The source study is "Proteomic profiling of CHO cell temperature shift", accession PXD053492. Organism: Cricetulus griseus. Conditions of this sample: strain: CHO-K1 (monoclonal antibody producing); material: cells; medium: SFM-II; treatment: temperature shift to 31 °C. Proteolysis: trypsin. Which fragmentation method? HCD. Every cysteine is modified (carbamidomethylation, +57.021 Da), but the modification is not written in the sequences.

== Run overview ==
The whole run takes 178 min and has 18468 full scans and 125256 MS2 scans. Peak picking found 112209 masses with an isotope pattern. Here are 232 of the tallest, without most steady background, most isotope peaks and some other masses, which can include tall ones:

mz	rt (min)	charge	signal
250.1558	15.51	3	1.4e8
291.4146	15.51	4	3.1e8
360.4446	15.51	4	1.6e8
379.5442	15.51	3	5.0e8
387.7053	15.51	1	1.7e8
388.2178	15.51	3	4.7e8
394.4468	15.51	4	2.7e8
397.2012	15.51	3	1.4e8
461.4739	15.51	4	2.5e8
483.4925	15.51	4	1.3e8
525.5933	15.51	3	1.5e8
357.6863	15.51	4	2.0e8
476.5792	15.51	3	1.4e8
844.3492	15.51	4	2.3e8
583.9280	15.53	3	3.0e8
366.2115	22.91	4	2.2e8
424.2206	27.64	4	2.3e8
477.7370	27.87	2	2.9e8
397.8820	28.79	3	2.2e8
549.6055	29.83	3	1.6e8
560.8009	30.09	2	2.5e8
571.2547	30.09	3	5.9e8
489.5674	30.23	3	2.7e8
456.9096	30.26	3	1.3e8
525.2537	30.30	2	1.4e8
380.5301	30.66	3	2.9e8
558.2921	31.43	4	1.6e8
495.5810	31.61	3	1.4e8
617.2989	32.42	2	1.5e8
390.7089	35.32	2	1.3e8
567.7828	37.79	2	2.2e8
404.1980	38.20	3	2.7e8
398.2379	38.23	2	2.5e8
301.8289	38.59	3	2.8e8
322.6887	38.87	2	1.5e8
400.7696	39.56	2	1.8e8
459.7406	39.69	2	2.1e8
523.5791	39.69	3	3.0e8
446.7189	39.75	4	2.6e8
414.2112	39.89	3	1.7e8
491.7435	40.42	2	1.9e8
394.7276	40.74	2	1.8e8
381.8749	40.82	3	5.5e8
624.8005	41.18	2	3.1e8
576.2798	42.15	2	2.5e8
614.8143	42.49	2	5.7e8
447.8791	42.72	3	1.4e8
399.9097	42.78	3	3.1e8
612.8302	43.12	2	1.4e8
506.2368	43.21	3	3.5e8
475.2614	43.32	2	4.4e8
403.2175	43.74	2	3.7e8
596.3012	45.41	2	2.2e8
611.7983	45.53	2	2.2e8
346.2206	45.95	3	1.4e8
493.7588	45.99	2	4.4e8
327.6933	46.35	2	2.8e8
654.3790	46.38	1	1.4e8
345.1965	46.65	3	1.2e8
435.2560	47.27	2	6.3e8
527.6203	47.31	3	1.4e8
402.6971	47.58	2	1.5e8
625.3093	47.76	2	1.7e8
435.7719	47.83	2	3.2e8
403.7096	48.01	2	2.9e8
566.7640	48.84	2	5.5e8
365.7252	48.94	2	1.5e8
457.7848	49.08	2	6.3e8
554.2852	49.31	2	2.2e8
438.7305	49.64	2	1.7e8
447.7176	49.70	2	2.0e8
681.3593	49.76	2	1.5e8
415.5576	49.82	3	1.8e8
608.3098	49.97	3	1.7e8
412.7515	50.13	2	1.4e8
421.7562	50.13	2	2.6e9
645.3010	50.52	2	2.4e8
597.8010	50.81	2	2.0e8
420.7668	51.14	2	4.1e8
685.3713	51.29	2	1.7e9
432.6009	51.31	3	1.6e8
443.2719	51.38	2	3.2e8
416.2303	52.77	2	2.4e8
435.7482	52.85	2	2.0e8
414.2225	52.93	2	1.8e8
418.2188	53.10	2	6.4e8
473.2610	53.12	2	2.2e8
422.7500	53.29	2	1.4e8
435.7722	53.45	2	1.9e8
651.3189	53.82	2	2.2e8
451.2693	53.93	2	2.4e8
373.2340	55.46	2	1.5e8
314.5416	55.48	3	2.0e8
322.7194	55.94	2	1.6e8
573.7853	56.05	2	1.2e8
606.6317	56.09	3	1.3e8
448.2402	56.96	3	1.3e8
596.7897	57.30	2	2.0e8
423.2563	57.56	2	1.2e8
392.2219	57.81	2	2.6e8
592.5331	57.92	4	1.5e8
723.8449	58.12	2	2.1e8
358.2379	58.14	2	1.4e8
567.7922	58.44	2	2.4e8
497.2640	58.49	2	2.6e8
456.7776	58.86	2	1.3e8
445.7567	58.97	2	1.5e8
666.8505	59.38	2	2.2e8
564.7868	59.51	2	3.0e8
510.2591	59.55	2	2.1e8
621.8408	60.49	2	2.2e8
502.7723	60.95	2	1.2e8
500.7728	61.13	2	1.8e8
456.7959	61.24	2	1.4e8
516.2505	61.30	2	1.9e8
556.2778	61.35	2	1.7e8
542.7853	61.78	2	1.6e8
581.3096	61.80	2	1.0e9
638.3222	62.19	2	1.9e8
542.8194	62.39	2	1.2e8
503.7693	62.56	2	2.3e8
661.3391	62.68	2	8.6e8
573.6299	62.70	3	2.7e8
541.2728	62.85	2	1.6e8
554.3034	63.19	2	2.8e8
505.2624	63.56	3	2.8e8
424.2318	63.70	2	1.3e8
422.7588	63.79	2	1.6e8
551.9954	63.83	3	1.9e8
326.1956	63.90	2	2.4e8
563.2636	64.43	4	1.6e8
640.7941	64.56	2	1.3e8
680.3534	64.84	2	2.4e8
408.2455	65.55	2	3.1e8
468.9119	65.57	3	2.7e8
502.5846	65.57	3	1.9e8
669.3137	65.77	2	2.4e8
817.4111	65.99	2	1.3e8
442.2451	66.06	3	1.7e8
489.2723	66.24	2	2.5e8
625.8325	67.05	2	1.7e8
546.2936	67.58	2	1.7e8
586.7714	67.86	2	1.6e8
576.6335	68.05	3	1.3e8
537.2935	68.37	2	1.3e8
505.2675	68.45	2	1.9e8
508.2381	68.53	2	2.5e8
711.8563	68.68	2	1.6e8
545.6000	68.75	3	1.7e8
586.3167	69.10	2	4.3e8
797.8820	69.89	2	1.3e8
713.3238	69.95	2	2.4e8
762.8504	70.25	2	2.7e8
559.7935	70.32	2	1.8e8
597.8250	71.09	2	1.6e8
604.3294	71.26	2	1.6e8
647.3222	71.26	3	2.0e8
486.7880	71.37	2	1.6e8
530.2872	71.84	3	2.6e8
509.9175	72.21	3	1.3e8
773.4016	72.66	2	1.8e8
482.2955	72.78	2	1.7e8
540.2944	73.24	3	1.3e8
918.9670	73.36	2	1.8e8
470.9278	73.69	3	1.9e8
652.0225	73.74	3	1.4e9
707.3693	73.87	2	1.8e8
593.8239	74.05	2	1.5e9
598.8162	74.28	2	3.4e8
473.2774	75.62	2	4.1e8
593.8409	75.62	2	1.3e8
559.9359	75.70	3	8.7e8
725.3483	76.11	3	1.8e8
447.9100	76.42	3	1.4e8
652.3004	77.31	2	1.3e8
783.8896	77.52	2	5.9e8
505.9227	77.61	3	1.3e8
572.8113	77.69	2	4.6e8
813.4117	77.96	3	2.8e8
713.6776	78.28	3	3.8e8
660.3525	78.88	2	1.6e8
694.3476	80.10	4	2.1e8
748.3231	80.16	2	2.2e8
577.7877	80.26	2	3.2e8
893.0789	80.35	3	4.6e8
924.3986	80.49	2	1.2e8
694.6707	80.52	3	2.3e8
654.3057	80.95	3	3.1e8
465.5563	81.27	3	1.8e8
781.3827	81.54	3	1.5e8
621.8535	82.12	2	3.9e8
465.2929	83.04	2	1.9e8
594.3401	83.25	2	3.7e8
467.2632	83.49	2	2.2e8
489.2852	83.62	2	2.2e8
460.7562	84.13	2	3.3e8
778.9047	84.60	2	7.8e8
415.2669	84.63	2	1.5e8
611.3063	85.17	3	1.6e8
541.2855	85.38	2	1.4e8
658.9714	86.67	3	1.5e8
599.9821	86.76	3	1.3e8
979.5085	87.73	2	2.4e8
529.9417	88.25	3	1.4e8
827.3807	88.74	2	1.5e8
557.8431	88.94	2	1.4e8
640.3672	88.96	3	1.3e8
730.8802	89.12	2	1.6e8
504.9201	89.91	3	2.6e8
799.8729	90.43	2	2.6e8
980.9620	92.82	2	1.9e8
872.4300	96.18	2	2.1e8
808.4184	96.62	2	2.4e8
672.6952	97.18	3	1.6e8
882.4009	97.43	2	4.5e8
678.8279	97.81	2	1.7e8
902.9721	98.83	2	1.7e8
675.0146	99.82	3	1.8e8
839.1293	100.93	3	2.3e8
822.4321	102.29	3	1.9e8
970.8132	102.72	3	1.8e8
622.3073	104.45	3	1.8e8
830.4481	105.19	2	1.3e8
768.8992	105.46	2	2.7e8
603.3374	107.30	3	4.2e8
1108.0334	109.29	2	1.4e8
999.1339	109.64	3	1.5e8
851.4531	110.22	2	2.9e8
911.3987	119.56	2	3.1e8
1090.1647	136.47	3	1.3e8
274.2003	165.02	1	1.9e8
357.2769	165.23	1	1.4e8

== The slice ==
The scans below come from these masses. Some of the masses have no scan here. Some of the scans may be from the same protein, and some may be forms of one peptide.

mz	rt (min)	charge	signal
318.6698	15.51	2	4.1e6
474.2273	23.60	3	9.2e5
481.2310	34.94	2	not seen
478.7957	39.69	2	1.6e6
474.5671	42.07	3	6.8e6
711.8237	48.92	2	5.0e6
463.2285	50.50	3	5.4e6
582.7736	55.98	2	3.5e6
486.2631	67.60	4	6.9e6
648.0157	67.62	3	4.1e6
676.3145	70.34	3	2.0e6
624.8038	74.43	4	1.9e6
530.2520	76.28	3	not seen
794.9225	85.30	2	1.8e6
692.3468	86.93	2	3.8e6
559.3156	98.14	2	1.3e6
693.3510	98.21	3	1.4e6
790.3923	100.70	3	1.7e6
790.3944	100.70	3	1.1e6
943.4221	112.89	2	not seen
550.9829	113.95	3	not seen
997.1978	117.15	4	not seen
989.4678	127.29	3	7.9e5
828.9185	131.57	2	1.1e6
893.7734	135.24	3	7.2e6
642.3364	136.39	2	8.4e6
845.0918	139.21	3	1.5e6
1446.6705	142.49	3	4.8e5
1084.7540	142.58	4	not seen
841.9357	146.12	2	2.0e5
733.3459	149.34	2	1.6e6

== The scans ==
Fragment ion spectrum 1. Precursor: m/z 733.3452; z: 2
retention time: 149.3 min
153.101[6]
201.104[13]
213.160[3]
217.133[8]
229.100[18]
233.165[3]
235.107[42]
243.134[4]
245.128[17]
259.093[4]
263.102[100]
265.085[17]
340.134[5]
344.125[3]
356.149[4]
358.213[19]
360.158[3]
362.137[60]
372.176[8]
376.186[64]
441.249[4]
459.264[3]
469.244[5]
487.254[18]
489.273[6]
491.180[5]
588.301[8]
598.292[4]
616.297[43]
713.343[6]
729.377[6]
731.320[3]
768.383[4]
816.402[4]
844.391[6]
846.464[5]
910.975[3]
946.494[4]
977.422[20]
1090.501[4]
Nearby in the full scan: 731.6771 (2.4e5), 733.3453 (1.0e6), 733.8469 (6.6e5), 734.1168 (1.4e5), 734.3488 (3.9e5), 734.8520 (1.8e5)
Explained peaks: internal PM-CO = 201.10, internal PF-CO = 217.13, internal PM = 229.10, a2 = 235.11, internal LE = 243.13, internal PF = 245.13, internal EE = 259.09, b2 = 263.10, y2 = 265.09, y3-H2O = 344.13, internal LPF = 358.21, y3 = 362.14, internal LEE = 372.18, b3 = 376.19, internal PFLE = 487.25, b4 = 489.27, y4 = 491.18, internal PFLEE = 616.30, b7 = 846.46, y8 = 977.42, y9 = 1090.50
Match: DFLLPFLEEPMD, 99%
From: 26S proteasome non-ATPase regulatory subunit 3 (LOC100759692, A0A9J7G9V4)

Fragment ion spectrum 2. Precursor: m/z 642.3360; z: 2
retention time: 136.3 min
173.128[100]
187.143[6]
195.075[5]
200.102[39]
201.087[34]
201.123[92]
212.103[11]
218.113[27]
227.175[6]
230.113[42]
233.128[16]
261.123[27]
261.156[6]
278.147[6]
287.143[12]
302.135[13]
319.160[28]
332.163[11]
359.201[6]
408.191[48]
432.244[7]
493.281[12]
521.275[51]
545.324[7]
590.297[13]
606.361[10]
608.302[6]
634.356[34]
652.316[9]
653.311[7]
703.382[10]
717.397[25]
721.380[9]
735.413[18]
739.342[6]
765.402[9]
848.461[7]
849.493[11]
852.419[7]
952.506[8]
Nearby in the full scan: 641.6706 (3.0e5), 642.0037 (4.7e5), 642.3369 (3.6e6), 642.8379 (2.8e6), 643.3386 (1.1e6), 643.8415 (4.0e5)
Explained peaks: a2 = 173.13, y2-H2O = 200.10, y2-NH3 = 201.09, b2 = 201.12, internal TQ-H2O = 212.10, y2 = 218.11, internal LL = 227.18, internal TQ = 230.11, internal PY-CO = 233.13, internal PY = 261.12, y3-NH3 = 302.14, y3 = 319.16, b3 = 332.16, internal PYF = 408.19, y4 = 432.24, internal PYFL = 521.28, y5 = 545.32, internal PYFLL = 634.36, b6 = 739.34, b7 = 852.42, y8 = 952.51
Match: SLMPYFLLTQA, 99%
From: 26S proteasome non-ATPase regulatory subunit 3 (LOC100759692, A0A9J7G9V4)

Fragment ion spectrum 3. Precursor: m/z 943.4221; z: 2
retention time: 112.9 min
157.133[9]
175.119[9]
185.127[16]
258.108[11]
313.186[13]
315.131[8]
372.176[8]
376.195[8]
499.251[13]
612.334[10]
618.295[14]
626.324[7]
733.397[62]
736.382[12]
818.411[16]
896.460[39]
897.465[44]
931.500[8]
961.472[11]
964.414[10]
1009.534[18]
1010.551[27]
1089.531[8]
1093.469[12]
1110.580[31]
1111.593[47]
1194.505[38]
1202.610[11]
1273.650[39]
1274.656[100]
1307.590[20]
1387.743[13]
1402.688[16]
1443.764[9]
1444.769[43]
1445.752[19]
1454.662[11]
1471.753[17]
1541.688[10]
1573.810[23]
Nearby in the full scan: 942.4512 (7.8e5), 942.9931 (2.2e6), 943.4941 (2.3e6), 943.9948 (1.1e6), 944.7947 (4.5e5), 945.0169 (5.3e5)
Explained peaks: a2 = 157.13, y1 = 175.12, b2 = 185.13, y7 = 964.41, y8 = 1093.47, y9 = 1194.51, y10 = 1307.59, y11 = 1454.66, y12 = 1541.69
Match: ALCSFITEDEVEWMR, 99%
From: Small ribosomal subunit protein uS9m (Mrps9, G3H5N7)
Probably co-isolated: LAQEGIYTLYPFINSR (2+), giving b3 = 313.19, y3 = 376.20, b5 = 499.25, b6 = 612.33, y6 = 733.40, y7 = 896.46, y10 = 1273.65, y12 = 1443.76

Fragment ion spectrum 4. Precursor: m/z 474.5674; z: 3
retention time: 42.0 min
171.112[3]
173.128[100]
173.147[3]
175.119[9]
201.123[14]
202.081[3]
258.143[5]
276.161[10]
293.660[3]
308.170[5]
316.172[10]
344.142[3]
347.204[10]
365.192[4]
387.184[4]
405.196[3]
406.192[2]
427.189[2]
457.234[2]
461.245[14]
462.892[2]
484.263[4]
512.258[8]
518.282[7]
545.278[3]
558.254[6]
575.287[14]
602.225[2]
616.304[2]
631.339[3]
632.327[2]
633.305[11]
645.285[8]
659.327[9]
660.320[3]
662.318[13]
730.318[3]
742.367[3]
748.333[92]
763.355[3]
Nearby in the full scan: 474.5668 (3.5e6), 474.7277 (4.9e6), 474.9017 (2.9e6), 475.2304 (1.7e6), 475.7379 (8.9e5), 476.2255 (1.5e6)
Explained peaks: b2 = 171.11, y1 = 175.12, b3 = 308.17, y3 = 347.20, b4 = 365.19, y4 = 461.25, a5 = 484.26, b5 = 512.26, y5 = 575.29, b6 = 659.33, y6 = 662.32, b7-H2O = 742.37
Match: AVHGFFTSNNATR, 99%
From: 26S proteasome non-ATPase regulatory subunit 3 (LOC100759692, A0A9J7G9V4)
Probably co-isolated: SIDDLEEK (2+), giving b2 = 201.12, y3 = 405.20, y4 = 518.28, y5 = 633.31, y6 = 748.33

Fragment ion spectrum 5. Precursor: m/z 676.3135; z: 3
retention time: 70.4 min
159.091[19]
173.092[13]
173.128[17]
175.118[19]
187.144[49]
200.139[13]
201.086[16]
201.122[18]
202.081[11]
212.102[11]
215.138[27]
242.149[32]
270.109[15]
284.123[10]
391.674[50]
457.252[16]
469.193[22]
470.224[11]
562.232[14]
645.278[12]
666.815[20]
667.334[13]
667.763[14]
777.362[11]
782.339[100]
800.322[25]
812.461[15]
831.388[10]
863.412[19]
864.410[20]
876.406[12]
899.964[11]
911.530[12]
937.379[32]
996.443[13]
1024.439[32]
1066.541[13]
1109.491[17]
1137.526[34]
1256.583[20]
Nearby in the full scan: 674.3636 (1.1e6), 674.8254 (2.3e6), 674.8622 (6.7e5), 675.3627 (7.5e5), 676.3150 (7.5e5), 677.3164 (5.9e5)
Explained peaks: a2 = 173.09, b2 = 201.09, internal PGD = 270.11, b3-H2O = 284.12, y6++ = 391.67, internal PGDIS = 470.22, y13-H2O++ = 777.36, y6 = 782.34, y15++ = 863.41, y10 = 1256.58
Match: EATPGDISPYTIPEEDRH, 60%
From: Importin-7 (Ipo7, G3I7Z8), if the peptide is right

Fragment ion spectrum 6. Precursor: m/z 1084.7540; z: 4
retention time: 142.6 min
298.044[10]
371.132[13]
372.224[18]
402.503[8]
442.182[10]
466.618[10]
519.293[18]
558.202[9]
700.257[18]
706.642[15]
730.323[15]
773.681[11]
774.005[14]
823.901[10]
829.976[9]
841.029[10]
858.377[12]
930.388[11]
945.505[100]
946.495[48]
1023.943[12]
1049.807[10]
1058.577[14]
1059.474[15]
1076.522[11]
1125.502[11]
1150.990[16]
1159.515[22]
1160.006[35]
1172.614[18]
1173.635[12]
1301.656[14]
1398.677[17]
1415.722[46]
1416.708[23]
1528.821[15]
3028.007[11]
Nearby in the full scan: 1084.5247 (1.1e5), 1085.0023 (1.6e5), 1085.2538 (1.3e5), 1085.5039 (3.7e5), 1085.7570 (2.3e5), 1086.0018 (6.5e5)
Explained peaks: b3 = 371.13, y4 = 372.22, b4 = 442.18, y5 = 519.29, b6 = 700.26, b8 = 930.39, y9 = 945.51, y10 = 1058.58, b21++ = 1150.99, y11 = 1172.61, y12 = 1301.66, y13-NH3 = 1398.68, y13 = 1415.72, y14 = 1528.82
Match: [-17.0265]-QQMAEEMVEAAGEDERELAAEM[+15.9949]AAAFLNENLPESIFGAPK, 70%; alternatively [-17.0265]-QQMAEEM[+15.9949]VEAAGEDERELAAEMAAAFLNENLPESIFGAPK, 15%
Localization is not certain.
From: Splicing factor 3B subunit 3 (Sf3b3, G3HAF4)

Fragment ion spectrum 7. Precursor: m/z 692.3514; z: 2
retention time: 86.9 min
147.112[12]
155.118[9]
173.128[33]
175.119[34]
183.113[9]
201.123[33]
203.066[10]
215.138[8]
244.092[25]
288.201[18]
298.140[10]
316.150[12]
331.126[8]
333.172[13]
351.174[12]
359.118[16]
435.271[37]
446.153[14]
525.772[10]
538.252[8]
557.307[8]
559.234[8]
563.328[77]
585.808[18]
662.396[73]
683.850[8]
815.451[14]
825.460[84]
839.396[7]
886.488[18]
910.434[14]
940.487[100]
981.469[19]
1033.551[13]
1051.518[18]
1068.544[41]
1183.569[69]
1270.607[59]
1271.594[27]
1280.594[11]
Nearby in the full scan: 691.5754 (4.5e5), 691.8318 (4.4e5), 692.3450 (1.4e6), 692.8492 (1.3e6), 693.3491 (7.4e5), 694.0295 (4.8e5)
Explained peaks: a2 = 173.13, y1 = 175.12, b2-H2O = 183.11, b2 = 201.12, internal SD = 203.07, internal DQ = 244.09, y2 = 288.20, b3-H2O = 298.14, b3 = 316.15, internal SDQ = 331.13, internal DQD = 359.12, y3 = 435.27, internal SDQD = 446.15, y8-H2O++ = 525.77, b5 = 559.23, y4 = 563.33, y5 = 662.40, y6 = 825.46, y7 = 940.49, y8-NH3 = 1051.52, y8 = 1068.54, y9 = 1183.57, y10 = 1270.61
Match: LSDQDYVQFIR, 90%
From: Small ribosomal subunit protein uS9m (Mrps9, G3H5N7)

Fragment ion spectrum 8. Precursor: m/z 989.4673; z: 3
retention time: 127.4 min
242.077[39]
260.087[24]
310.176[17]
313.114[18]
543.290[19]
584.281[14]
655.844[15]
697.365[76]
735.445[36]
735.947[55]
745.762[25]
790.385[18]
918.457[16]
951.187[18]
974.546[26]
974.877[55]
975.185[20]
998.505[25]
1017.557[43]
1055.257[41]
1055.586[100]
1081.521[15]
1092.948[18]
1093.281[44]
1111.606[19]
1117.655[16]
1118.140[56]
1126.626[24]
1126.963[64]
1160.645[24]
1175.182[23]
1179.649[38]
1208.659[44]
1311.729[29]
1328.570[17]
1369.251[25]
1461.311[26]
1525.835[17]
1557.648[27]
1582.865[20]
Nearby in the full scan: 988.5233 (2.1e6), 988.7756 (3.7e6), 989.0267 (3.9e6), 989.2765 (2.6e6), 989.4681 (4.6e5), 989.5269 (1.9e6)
Explained peaks: b5 = 584.28, b12++ = 655.84, b6 = 697.37, y7 = 790.39, y8 = 918.46, b9 = 998.51, y9 = 1081.52, b10 = 1111.61, y11 = 1328.57, y13 = 1557.65
Match: HFADLLPGFLQAVNDSCYQNDDSVLK, 90%
From: Importin-5 (Ipo5, A0A9J7F3T2)

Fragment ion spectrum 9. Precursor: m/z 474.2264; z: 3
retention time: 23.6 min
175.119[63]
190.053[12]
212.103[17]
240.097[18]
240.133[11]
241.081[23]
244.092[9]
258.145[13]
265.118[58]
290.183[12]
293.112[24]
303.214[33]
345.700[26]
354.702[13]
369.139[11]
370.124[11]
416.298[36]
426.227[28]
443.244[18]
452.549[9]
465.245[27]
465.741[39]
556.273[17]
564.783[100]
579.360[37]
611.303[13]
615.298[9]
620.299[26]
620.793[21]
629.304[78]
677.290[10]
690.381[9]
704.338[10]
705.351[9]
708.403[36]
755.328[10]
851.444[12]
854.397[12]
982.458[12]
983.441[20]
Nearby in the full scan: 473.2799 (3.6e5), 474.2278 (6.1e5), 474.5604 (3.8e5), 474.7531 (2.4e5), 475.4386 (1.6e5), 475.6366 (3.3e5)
Explained peaks: y2-NH3 = 258.15, a2 = 265.12, b2 = 293.11, y7++ = 443.24, y9-NH3++ = 556.27, y9++ = 564.78, y10-H2O++ = 620.30, y10-NH3++ = 620.79, y10++ = 629.30
Match: YENEERPEVQK, 90%
From: Palmitoyltransferase (Zdhhc15, A0A061HVX4)

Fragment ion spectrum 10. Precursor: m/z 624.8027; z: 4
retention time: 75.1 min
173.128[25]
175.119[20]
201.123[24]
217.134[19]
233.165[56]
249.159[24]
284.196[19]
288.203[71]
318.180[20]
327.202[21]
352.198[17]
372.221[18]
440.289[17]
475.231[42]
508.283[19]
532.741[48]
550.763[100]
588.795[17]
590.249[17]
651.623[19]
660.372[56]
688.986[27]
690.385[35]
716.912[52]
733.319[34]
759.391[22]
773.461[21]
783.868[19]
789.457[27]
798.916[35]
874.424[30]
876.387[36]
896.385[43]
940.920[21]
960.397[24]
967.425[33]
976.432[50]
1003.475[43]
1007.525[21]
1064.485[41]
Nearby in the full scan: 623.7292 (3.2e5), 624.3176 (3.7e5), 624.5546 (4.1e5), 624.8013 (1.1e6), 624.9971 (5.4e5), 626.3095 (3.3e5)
Explained peaks: y2-NH3 = 201.12, a2 = 233.17, internal GII = 284.20, b3 = 318.18, y4 = 475.23, internal IKHE = 508.28, y5 = 590.25, y18+++ = 688.99, y15++ = 876.39, y16++ = 940.92, y8-NH3 = 967.43, y17++ = 976.43
Match: IFGIIAEGEMHEAIKHEDPCAK with an M+1 precursor, 90%
From: Importin-5 (Ipo5, A0A9J7F3T2)

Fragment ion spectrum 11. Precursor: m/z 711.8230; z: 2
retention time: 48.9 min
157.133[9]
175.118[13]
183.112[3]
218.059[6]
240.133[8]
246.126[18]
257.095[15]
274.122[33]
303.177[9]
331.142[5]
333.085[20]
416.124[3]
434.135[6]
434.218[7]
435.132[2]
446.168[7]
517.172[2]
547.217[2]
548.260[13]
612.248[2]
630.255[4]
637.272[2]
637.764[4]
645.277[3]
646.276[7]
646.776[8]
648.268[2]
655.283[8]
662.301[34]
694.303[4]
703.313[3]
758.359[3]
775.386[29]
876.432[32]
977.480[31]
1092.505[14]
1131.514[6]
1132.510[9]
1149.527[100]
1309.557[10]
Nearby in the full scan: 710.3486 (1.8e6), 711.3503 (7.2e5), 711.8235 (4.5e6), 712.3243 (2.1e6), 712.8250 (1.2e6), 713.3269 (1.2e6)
Explained peaks: y1 = 175.12, internal CG = 218.06, a2 = 246.13, b2 = 274.12, y2 = 303.18, b3 = 331.14, internal CGD = 333.09, internal CGDT = 434.14, y3 = 434.22, b4 = 446.17, b5 = 547.22, y4 = 548.26, b6-H2O = 630.26, y5-NH3 = 645.28, y11-H2O++ = 646.28, y11-NH3++ = 646.78, b6 = 648.27, y11++ = 655.28, y5 = 662.30, precursor-NH3++ = 703.31, y6-NH3 = 758.36, y6 = 775.39, y7 = 876.43, y8 = 977.48, y9 = 1092.51, y10-H2O = 1131.51, y10-NH3 = 1132.51, y10 = 1149.53, y11 = 1309.56
Match: LCGDTTLNNMQR, 99%
From: Importin-5 (Ipo5, A0A9J7F3T2)

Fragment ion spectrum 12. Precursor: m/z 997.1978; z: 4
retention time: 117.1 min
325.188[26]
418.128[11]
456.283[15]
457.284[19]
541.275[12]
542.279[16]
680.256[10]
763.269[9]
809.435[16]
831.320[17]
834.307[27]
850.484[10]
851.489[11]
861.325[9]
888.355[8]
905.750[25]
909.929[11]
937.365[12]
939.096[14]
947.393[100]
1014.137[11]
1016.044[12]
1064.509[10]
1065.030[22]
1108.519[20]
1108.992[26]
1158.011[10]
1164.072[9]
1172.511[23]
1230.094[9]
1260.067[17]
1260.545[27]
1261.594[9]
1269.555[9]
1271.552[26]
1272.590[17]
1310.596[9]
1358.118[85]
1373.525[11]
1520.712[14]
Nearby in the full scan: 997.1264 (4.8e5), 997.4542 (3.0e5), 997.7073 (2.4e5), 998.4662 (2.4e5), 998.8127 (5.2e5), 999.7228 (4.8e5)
Explained peaks: internal PQV = 325.19, y6 = 680.26, b6 = 763.27, y17++ = 831.32, b7 = 834.31, y27+++ = 905.75, y9 = 937.37, b8 = 947.39, b31+++ = 1064.51, y23++ = 1158.01, b10 = 1172.51, y25++ = 1260.07, b11 = 1271.55, y27++ = 1358.12, y13 = 1373.53
Match: HSDYMEALPQVPVGFVEAQLLGSGSPSHDAADCGGCAR, 90%
From: Golgi reassembly-stacking protein 1 (I79_013218, G3HQW2)

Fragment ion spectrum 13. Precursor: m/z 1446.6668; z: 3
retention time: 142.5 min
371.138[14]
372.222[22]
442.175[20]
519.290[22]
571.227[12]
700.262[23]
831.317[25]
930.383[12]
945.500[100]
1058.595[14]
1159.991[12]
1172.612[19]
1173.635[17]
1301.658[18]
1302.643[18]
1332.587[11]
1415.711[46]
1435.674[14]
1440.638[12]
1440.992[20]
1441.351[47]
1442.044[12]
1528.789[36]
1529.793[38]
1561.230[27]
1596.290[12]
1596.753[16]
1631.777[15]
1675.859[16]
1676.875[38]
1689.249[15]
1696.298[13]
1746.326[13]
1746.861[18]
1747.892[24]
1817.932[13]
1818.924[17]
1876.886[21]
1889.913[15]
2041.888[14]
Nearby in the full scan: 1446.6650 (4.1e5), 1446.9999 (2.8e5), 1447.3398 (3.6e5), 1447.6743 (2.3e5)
Explained peaks: none
Match: not identified

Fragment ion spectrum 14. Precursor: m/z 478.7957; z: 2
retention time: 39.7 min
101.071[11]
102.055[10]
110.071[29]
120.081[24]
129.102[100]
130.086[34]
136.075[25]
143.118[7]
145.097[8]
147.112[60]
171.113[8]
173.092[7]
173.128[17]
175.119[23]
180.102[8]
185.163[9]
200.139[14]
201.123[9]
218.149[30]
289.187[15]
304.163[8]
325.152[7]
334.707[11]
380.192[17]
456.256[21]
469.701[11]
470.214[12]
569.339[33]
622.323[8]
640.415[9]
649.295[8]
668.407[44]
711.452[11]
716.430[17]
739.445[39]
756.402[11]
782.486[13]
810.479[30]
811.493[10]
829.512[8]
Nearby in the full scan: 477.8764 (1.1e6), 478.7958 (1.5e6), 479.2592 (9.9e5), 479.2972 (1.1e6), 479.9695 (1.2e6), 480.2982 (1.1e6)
Explained peaks: y1-H2O = 129.10, y1-NH3 = 130.09, internal VA-CO = 143.12, y1 = 147.11, internal VA = 171.11, y2-H2O = 200.14, y2-NH3 = 201.12, y2 = 218.15, y3 = 289.19, b6++ = 334.71, b4 = 456.26, b5 = 569.34, a6 = 640.42, b6 = 668.41, a7 = 711.45, b7 = 739.45, a8 = 782.49, b8 = 810.48
Match: RALDLVAAK, 99%
From: 26S proteasome non-ATPase regulatory subunit 3 (LOC100759692, A0A9J7G9V4)

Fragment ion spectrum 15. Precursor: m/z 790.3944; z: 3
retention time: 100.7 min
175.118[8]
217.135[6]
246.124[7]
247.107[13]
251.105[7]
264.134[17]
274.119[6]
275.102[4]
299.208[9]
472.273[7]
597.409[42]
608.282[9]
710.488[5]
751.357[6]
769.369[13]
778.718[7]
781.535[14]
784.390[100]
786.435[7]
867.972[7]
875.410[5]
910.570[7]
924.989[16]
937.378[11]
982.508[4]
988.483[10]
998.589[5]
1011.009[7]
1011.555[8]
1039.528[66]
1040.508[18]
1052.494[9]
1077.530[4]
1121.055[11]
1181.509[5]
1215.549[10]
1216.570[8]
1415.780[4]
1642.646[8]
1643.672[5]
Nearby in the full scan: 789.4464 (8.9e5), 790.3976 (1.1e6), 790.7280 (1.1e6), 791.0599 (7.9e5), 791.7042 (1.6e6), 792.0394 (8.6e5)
Explained peaks: y1 = 175.12, a2 = 264.13, b2-H2O = 274.12, b2-NH3 = 275.10, y5++ = 299.21, y5 = 597.41, y6 = 710.49, y7 = 781.54, precursor-H2O+++ = 784.39, y13++ = 786.44, y14++ = 867.97, y8 = 910.57, y15++ = 924.99, b8-NH3 = 937.38, y16++ = 982.51, y17++ = 1011.01, y18++ = 1039.53, y19++ = 1121.06, b10-NH3 = 1181.51, y12 = 1415.78, b14-NH3 = 1642.65
Match: QYGGDNYRPFCTEALPLLVR, 99%
From: Importin-5 (Ipo5, A0A9J7F3T2)

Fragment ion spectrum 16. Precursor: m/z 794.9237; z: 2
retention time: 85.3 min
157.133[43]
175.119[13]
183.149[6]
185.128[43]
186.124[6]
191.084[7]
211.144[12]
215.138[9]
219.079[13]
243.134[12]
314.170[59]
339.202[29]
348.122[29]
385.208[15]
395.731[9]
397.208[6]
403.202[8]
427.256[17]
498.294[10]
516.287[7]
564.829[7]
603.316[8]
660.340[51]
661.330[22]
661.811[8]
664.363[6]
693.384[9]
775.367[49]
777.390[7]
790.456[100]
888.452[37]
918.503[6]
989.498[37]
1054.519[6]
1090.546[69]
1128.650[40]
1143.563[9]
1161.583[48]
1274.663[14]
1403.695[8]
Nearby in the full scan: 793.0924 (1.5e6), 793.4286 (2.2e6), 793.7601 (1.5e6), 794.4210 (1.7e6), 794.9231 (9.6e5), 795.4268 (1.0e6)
Explained peaks: y1 = 175.12, a2 = 191.08, b2 = 219.08, internal PLQ = 339.20, b3 = 348.12, y7++ = 395.73, y10++ = 564.83, y7 = 790.46, y10 = 1128.65
Match: SMEIPLQPPPPVQR, 95%
From: Golgi reassembly-stacking protein 1 (I79_013218, G3HQW2)
Probably co-isolated: AIELATTLDGSLNNR (2+), giving b2 = 185.13, b3 = 314.17, y3 = 403.20, b4 = 427.26, b5 = 498.29, y4 = 516.29, y5 = 603.32, y6 = 660.34, y7 = 775.37, y8 = 888.45, y9 = 989.50, y10 = 1090.55, y11 = 1161.58, y12 = 1274.66

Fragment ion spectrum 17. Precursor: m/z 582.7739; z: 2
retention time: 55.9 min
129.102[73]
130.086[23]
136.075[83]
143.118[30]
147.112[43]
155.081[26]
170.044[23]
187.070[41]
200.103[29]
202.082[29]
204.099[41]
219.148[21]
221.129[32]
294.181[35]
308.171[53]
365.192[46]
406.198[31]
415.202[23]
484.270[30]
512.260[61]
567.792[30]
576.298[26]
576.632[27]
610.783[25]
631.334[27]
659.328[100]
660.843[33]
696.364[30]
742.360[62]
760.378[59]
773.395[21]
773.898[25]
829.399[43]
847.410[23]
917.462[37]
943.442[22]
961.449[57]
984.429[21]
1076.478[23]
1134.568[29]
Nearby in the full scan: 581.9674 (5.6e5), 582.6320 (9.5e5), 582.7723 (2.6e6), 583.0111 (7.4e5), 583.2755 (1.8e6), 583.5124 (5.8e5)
Against scan 4, this peptide measures about 257.15 Da lighter. Recurring here: that scan's b3, b4, b5 and b6. Moved by the same mass: scan 4's y4 to 204.10 (y2 here).
Explained peaks: a2 = 143.12, y2-NH3 = 187.07, internal SN = 202.08, y2 = 204.10, b3 = 308.17, b4 = 365.19, b8-H2O++ = 415.20, b5 = 512.26, a6 = 631.33, b6 = 659.33, b7-H2O = 742.36, b7 = 760.38, b8-H2O = 829.40, b8 = 847.41, b9-H2O = 943.44, b9 = 961.45, y10-NH3 = 1076.48
Match: AVHGFFTSNNA, 99%
From: 26S proteasome non-ATPase regulatory subunit 3 (LOC100759692, A0A9J7G9V4)

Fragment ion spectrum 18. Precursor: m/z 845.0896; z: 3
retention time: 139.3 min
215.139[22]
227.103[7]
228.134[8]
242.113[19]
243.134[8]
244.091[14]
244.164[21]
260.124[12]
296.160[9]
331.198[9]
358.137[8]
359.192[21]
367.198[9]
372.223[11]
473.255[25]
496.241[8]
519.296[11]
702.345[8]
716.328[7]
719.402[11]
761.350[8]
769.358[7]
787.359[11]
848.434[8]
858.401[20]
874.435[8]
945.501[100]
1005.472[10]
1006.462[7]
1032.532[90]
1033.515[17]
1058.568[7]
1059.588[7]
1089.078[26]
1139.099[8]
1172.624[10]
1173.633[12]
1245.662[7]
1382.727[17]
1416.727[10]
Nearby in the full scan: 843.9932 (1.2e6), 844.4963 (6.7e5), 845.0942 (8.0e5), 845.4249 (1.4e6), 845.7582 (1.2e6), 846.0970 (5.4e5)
Explained peaks: a2 = 215.14, internal PE = 227.10, internal LN = 228.13, b2 = 243.13, internal NE = 244.09, y2 = 244.16, b3-H2O = 296.16, internal NEN = 358.14, b4-H2O = 367.20, y4 = 372.22, y9++ = 473.26, b5-H2O = 496.24, y5 = 519.30, b7 = 716.33, y7 = 719.40, b8-H2O = 769.36, b8 = 787.36, b9 = 858.40, y9 = 945.50, b10 = 1005.47, y10 = 1058.57, y11 = 1172.62, y11 isotope = 1173.63
Match: ELAAEMAAAFLNENLPESIFGAPK, 99%
From: Splicing factor 3B subunit 3 (Sf3b3, G3HAF4)
Probably co-isolated: STAVLPEGIDAVHEALESLESVLR (3+), giving b3 = 260.12, b4 = 359.19, y11 = 1245.66, y12 = 1382.73

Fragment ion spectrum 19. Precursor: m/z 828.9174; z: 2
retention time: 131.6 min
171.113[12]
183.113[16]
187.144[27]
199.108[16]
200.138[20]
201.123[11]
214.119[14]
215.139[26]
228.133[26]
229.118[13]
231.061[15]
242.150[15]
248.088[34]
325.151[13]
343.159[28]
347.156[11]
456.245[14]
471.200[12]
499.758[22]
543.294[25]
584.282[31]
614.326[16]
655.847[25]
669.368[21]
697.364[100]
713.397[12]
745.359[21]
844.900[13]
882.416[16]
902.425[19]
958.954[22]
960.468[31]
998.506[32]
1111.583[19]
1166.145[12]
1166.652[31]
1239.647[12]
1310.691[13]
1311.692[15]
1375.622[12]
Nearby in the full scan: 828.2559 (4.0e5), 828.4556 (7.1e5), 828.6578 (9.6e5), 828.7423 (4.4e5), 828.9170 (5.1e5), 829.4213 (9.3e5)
Relative to scan 8, this peptide measures about 1309.56 Da lighter. Shared peaks include that scan's b5, b6, b9, b10 and b12++. Shifted by that mass: that scan's y13 to 248.09 (y2 here).
Explained peaks: internal AV = 171.11, internal DL-CO = 201.12, internal VN = 214.12, internal DL = 229.12, y2-NH3 = 231.06, internal LQ = 242.15, y2 = 248.09, y3 = 347.16, b4 = 471.20, b9++ = 499.76, internal PGFLQ = 543.29, b5 = 584.28, internal PGFLQA = 614.33, b12++ = 655.85, a6 = 669.37, b6 = 697.36, y9 = 960.47, b9 = 998.51, b10 = 1111.58, b11 = 1239.65, b12 = 1310.69, b12 isotope = 1311.69
Match: HFADLLPGFLQAVND, 99%
From: Importin-5 (Ipo5, A0A9J7F3T2)

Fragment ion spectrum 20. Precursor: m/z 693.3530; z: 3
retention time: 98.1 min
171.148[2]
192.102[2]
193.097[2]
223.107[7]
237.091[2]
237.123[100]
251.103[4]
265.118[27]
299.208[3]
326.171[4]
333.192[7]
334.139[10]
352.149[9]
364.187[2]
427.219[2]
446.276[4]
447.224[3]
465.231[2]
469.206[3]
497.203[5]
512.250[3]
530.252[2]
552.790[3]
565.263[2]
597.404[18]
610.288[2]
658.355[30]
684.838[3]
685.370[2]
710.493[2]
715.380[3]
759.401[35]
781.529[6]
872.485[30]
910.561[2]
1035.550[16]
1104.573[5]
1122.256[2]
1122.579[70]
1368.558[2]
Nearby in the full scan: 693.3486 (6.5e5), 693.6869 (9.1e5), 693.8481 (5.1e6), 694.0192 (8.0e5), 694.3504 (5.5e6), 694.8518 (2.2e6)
Against scan 15, the neutral mass is about 291.12 Da lighter. Recurring here: that scan's y5, y5++, y6, y7 and y8.
Explained peaks: y5++ = 299.21, y5 = 597.40, y6 = 710.49, y7 = 781.53, y8 = 910.56, b12 = 1368.56
Match: GGDNYRPFCTEALPLLVR, 60%
From: Importin-5 (Ipo5, A0A9J7F3T2), if the peptide is right

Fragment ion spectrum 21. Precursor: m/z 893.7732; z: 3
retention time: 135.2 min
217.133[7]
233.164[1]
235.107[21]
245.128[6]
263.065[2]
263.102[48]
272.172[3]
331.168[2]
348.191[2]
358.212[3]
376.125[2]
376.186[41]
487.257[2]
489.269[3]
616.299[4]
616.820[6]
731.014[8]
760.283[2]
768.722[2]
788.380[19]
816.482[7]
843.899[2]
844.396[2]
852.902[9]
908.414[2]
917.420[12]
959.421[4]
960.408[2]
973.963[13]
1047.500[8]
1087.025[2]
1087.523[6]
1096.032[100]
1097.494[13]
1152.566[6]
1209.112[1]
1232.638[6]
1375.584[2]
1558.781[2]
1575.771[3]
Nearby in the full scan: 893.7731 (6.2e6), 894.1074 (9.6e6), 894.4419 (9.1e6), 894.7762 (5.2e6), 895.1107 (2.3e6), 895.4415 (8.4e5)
Relative to scan 1, this peptide measures about 1213.62 Da heavier. The peaks in common include scan 1's b2, b3 and b4. Moved by the same mass: that scan's y3 to 1575.77 (y13 here).
Explained peaks: internal PF-CO = 217.13, a2 = 235.11, internal PF = 245.13, b2 = 263.10, y2 = 272.17, a3 = 348.19, internal LPF = 358.21, b3 = 376.19, internal PFLE = 487.26, b4 = 489.27, internal PFLEE = 616.30, y10++ = 616.82, y13++ = 788.38, y6 = 816.48, y14-H2O++ = 843.90, y14-NH3++ = 844.40, y14++ = 852.90, y15-H2O++ = 908.41, y15++ = 917.42, y16++ = 973.96, y17++ = 1047.50, y18-H2O++ = 1087.03, y18-NH3++ = 1087.52, y18++ = 1096.03, y19++ = 1152.57, y20++ = 1209.11, y10 = 1232.64, y13 = 1575.77
Match: DFLLPFLEEPMDTEADLQFRPR, 99%
From: 26S proteasome non-ATPase regulatory subunit 3 (LOC100759692, A0A9J7G9V4)

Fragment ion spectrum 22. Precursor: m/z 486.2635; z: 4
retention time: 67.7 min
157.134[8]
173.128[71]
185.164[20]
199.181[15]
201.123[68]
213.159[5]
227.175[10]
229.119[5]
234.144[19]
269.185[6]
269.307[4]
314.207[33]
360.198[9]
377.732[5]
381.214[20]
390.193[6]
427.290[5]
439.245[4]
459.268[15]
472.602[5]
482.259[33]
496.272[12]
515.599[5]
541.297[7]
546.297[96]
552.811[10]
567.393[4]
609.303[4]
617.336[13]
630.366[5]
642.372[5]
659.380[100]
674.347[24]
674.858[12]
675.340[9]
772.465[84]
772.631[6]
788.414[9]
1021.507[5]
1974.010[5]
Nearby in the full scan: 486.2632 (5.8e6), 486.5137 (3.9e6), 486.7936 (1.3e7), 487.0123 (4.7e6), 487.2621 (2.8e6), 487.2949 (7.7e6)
Explained peaks: a2 = 185.16, b2 = 213.16, y2 = 234.14, y3 = 381.21, b8++ = 439.25, y4 = 482.26, b9++ = 496.27, b10++ = 552.81, b11++ = 617.34, b12++ = 674.35
Match: VIDKNGIHNLENITFSK, 99%
From: Proteasome subunit beta (Psmb2, G3H9V0)

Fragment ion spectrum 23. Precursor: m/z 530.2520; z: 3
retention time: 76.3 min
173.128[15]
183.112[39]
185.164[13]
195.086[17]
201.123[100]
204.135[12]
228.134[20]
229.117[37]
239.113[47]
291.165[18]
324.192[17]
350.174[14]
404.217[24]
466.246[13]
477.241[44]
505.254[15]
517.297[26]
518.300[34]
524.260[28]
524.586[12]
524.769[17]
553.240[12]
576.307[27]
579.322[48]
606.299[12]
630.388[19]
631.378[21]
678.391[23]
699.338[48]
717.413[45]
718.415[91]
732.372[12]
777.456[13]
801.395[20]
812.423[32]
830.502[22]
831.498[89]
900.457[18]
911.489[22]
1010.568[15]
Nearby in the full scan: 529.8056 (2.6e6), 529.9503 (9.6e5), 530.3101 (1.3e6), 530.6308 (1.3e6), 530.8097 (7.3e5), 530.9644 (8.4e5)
Explained peaks: y2 = 204.14, y3-NH3 = 350.17, y9++ = 524.26, precursor-NH3+++ = 524.59, b9-H2O++ = 553.24, y6 = 732.37
Match: QSYYALMHEVYGK, 90%
From: Small ribosomal subunit protein uS9m (Mrps9, G3H5N7)
Probably co-isolated: EVLSLLQEK (2+), giving b2 = 229.12, y3 = 404.22, y4 = 517.30, y6 = 717.41, y7 = 830.50

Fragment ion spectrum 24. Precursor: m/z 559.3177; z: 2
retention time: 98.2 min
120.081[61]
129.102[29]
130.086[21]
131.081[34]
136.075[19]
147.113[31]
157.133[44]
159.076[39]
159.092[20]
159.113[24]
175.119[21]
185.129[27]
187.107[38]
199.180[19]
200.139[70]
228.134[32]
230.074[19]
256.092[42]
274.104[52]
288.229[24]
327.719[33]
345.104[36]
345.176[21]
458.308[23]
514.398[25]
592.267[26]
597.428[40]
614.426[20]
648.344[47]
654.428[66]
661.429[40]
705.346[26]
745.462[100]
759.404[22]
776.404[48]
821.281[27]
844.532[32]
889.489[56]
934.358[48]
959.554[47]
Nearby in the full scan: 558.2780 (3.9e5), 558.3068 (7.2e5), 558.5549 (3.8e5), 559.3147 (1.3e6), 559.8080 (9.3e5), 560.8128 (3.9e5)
Explained peaks: y1-H2O = 129.10, y1-NH3 = 130.09, a2 = 131.08, y1 = 147.11, b2 = 159.08, b3-H2O = 256.09, b3 = 274.10, y5 = 614.43, y6 = 745.46, y7 = 844.53, y8 = 959.55
Match: ASDVMQLLLK, 99%
From: Importin-5 (Ipo5, A0A9J7F3T2)

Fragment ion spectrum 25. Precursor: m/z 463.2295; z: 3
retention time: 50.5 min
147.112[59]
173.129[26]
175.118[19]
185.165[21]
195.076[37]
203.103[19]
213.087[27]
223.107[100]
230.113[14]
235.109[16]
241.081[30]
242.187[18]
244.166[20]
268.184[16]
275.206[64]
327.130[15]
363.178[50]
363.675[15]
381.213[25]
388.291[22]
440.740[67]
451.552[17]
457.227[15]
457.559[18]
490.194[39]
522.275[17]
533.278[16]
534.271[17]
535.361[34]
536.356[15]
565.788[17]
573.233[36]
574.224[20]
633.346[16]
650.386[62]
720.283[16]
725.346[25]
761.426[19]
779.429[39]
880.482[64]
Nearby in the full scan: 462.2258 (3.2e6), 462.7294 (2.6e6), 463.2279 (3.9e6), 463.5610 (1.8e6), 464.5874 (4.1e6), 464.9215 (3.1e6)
Explained peaks: y1 = 147.11, a2 = 230.11, b2-NH3 = 241.08, internal IK = 242.19, y4++ = 268.18, y2 = 275.21, b3-H2O = 327.13, y6-H2O++ = 381.21, y3 = 388.29, y7++ = 440.74, precursor-H2O+++ = 457.23, precursor-NH3+++ = 457.56, b4-H2O = 490.19, y8++ = 522.28, y4 = 535.36, y9++ = 565.79, y5 = 650.39, b6-H2O = 720.28, y6-H2O = 761.43, y6 = 779.43, y7 = 880.48
Match: QESYTEDFIKK, 99%
From: Small ribosomal subunit protein uS9m (Mrps9, G3H5N7)

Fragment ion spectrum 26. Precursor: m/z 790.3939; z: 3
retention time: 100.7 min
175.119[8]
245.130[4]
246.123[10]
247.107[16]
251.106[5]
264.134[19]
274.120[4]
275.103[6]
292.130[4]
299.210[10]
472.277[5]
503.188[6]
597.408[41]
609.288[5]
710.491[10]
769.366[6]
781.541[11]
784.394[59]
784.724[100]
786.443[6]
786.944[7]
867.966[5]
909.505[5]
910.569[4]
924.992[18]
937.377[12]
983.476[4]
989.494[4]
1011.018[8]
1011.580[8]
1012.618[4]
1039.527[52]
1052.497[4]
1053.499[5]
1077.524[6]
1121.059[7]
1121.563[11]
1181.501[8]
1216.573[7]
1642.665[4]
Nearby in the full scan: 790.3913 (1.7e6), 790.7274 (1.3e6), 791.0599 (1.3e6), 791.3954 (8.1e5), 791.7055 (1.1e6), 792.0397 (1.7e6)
The same precursor as scan 15 and at about the same time. Shared peaks include scan 15's y6, y8, y13++, y14++, y15++, y17++, y18++ and y19++.
Explained peaks: y1 = 175.12, internal PF = 245.13, a2 = 264.13, b2-H2O = 274.12, b2-NH3 = 275.10, b2 = 292.13, y5++ = 299.21, b5-H2O = 503.19, y5 = 597.41, y6 = 710.49, precursor-H2O+++ = 784.39, precursor-NH3+++ = 784.72, y13++ = 786.44, y13++ isotope = 786.94, y14++ = 867.97, y8 = 910.57, y15++ = 924.99, b8-NH3 = 937.38, y17++ = 1011.02, y18++ = 1039.53, y19++ = 1121.06, y19++ isotope = 1121.56, b10-NH3 = 1181.50, b14-NH3 = 1642.67
Match: QYGGDNYRPFCTEALPLLVR, 99%
From: Importin-5 (Ipo5, A0A9J7F3T2)

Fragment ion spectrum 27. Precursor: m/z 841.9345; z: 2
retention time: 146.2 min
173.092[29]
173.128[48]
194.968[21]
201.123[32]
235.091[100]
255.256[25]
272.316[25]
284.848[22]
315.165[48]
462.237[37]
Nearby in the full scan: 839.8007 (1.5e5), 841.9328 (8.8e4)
Explained peaks: a2 = 173.13, b2 = 201.12, y2 = 235.09, b3 = 315.17, b4 = 462.24
Match: SLNFVSTLLQITMSE, 85%
From: Importin-7 (Ipo7, G3I7Z8)

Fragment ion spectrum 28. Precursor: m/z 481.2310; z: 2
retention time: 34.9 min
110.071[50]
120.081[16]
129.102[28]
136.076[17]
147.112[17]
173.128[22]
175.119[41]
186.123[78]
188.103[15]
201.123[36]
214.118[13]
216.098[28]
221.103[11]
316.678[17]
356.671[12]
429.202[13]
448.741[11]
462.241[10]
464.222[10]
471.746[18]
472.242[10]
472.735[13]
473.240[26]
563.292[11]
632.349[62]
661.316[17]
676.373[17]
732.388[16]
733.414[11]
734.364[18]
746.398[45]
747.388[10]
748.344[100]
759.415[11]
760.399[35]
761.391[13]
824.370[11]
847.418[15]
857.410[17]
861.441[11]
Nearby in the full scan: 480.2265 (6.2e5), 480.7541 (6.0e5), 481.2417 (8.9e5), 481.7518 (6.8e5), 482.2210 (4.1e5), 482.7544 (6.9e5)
Explained peaks: y1 = 175.12, a2 = 186.12, b2 = 214.12, y5 = 661.32, y6 = 748.34, y7 = 847.42
Match: NVSEELDR, 99%
From: Splicing factor 3B subunit 3 (Sf3b3, G3HAF4)

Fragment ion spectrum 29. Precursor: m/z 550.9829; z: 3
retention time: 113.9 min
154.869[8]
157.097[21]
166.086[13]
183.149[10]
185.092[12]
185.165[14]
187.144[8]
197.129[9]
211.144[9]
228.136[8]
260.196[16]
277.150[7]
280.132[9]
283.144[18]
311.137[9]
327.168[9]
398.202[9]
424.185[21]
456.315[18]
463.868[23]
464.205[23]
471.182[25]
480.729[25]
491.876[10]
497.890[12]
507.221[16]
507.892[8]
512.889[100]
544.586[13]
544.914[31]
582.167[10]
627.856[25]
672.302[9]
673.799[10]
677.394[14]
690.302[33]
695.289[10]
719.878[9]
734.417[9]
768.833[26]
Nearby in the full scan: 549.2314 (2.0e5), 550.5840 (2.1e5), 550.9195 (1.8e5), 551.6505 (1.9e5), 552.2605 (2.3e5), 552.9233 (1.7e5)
Explained peaks: a2 = 157.10, b2 = 185.09, y2 = 260.20, y4 = 456.32, y11++ = 627.86, y12++ = 677.39
Match: SPLVAAMQHFLPVLK, 75%
From: Importin-7 (Ipo7, G3I7Z8), if the peptide is right

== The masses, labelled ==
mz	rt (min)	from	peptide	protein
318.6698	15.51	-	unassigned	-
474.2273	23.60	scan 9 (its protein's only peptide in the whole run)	YENEERPEVQK	Zdhhc15 (rests on one peptide)
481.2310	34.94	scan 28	NVSEELDR	Sf3b3
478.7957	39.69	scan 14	RALDLVAAK	26S proteasome non-ATPase regulatory subunit 3 (A0A9J7G9V4)
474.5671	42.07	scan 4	AVHGFFTSNNATR	26S proteasome non-ATPase regulatory subunit 3 (A0A9J7G9V4)
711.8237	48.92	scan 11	LCGDTTLNNMQR	Ipo5
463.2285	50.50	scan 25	QESYTEDFIKK	Mrps9
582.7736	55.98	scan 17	AVHGFFTSNNA	26S proteasome non-ATPase regulatory subunit 3 (A0A9J7G9V4)
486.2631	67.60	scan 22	VIDKNGIHNLENITFSK	Psmb2
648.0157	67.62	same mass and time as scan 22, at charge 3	VIDKNGIHNLENITFSK	Psmb2
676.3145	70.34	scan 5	EATPGDISPYTIPEEDRH (uncertain)	Ipo7, if the peptide is right
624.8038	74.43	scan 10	IFGIIAEGEMHEAIKHEDPCAK with an M+1 precursor	Ipo5
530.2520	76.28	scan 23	QSYYALMHEVYGK	Mrps9
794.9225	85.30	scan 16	SMEIPLQPPPPVQR	Golgi reassembly-stacking protein 1 (G3HQW2)
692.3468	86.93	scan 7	LSDQDYVQFIR	Mrps9
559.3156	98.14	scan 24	ASDVMQLLLK	Ipo5
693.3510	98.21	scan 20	GGDNYRPFCTEALPLLVR (uncertain)	Ipo5, if the peptide is right
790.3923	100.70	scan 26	QYGGDNYRPFCTEALPLLVR	Ipo5
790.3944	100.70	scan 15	QYGGDNYRPFCTEALPLLVR	Ipo5
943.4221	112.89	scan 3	ALCSFITEDEVEWMR	Mrps9
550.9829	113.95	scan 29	SPLVAAMQHFLPVLK (uncertain)	Ipo7, if the peptide is right
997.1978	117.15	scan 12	HSDYMEALPQVPVGFVEAQLLGSGSPSHDAADCGGCAR	Golgi reassembly-stacking protein 1 (G3HQW2)
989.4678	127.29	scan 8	HFADLLPGFLQAVNDSCYQNDDSVLK	Ipo5
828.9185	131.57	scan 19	HFADLLPGFLQAVND	Ipo5
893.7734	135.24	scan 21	DFLLPFLEEPMDTEADLQFRPR	26S proteasome non-ATPase regulatory subunit 3 (A0A9J7G9V4)
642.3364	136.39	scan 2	SLMPYFLLTQA	26S proteasome non-ATPase regulatory subunit 3 (A0A9J7G9V4)
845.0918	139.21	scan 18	ELAAEMAAAFLNENLPESIFGAPK	Sf3b3
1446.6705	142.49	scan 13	unassigned	-
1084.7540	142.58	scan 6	[-17.0265]-QQMAEEMVEAAGEDERELAAEM[+15.9949]AAAFLNENLPESIFGAPK (site uncertain)	Sf3b3
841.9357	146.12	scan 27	SLNFVSTLLQITMSE	Ipo7
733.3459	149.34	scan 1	DFLLPFLEEPMD	26S proteasome non-ATPase regulatory subunit 3 (A0A9J7G9V4)

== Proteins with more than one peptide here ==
- Scans 1, 2, 4, 14, 17 and 21: 6 peptides of 26S proteasome non-ATPase regulatory subunit 3 (LOC100759692, A0A9J7G9V4). These scans cover residues 113-147, 198-206 and 353-363 of its 531 residues.
- Scans 3, 7, 23 and 25: 4 peptides of Small ribosomal subunit protein uS9m (Mrps9, G3H5N7). These scans cover residues 66-76, 156-168, 207-217 and 345-359 of its 390 residues.
- Scans 6, 18 and 28: 3 peptides of Splicing factor 3B subunit 3 (Sf3b3, G3HAF4). These scans cover residues 817-856 and 1192-1199 of its 1217 residues.
- Scans 8, 10, 11, 15, 19, 24 and 26: 6 peptides of Importin-5 (Ipo5, A0A9J7F3T2). These scans cover residues 185-210, 237-248, 549-558, 906-925 and 1010-1031 of its 1069 residues. Scan 20 may belong here too.
- Scans 12 and 16: 2 peptides of Golgi reassembly-stacking protein 1 (I79_013218, G3HQW2). These scans cover residues 255-306 of its 441 residues.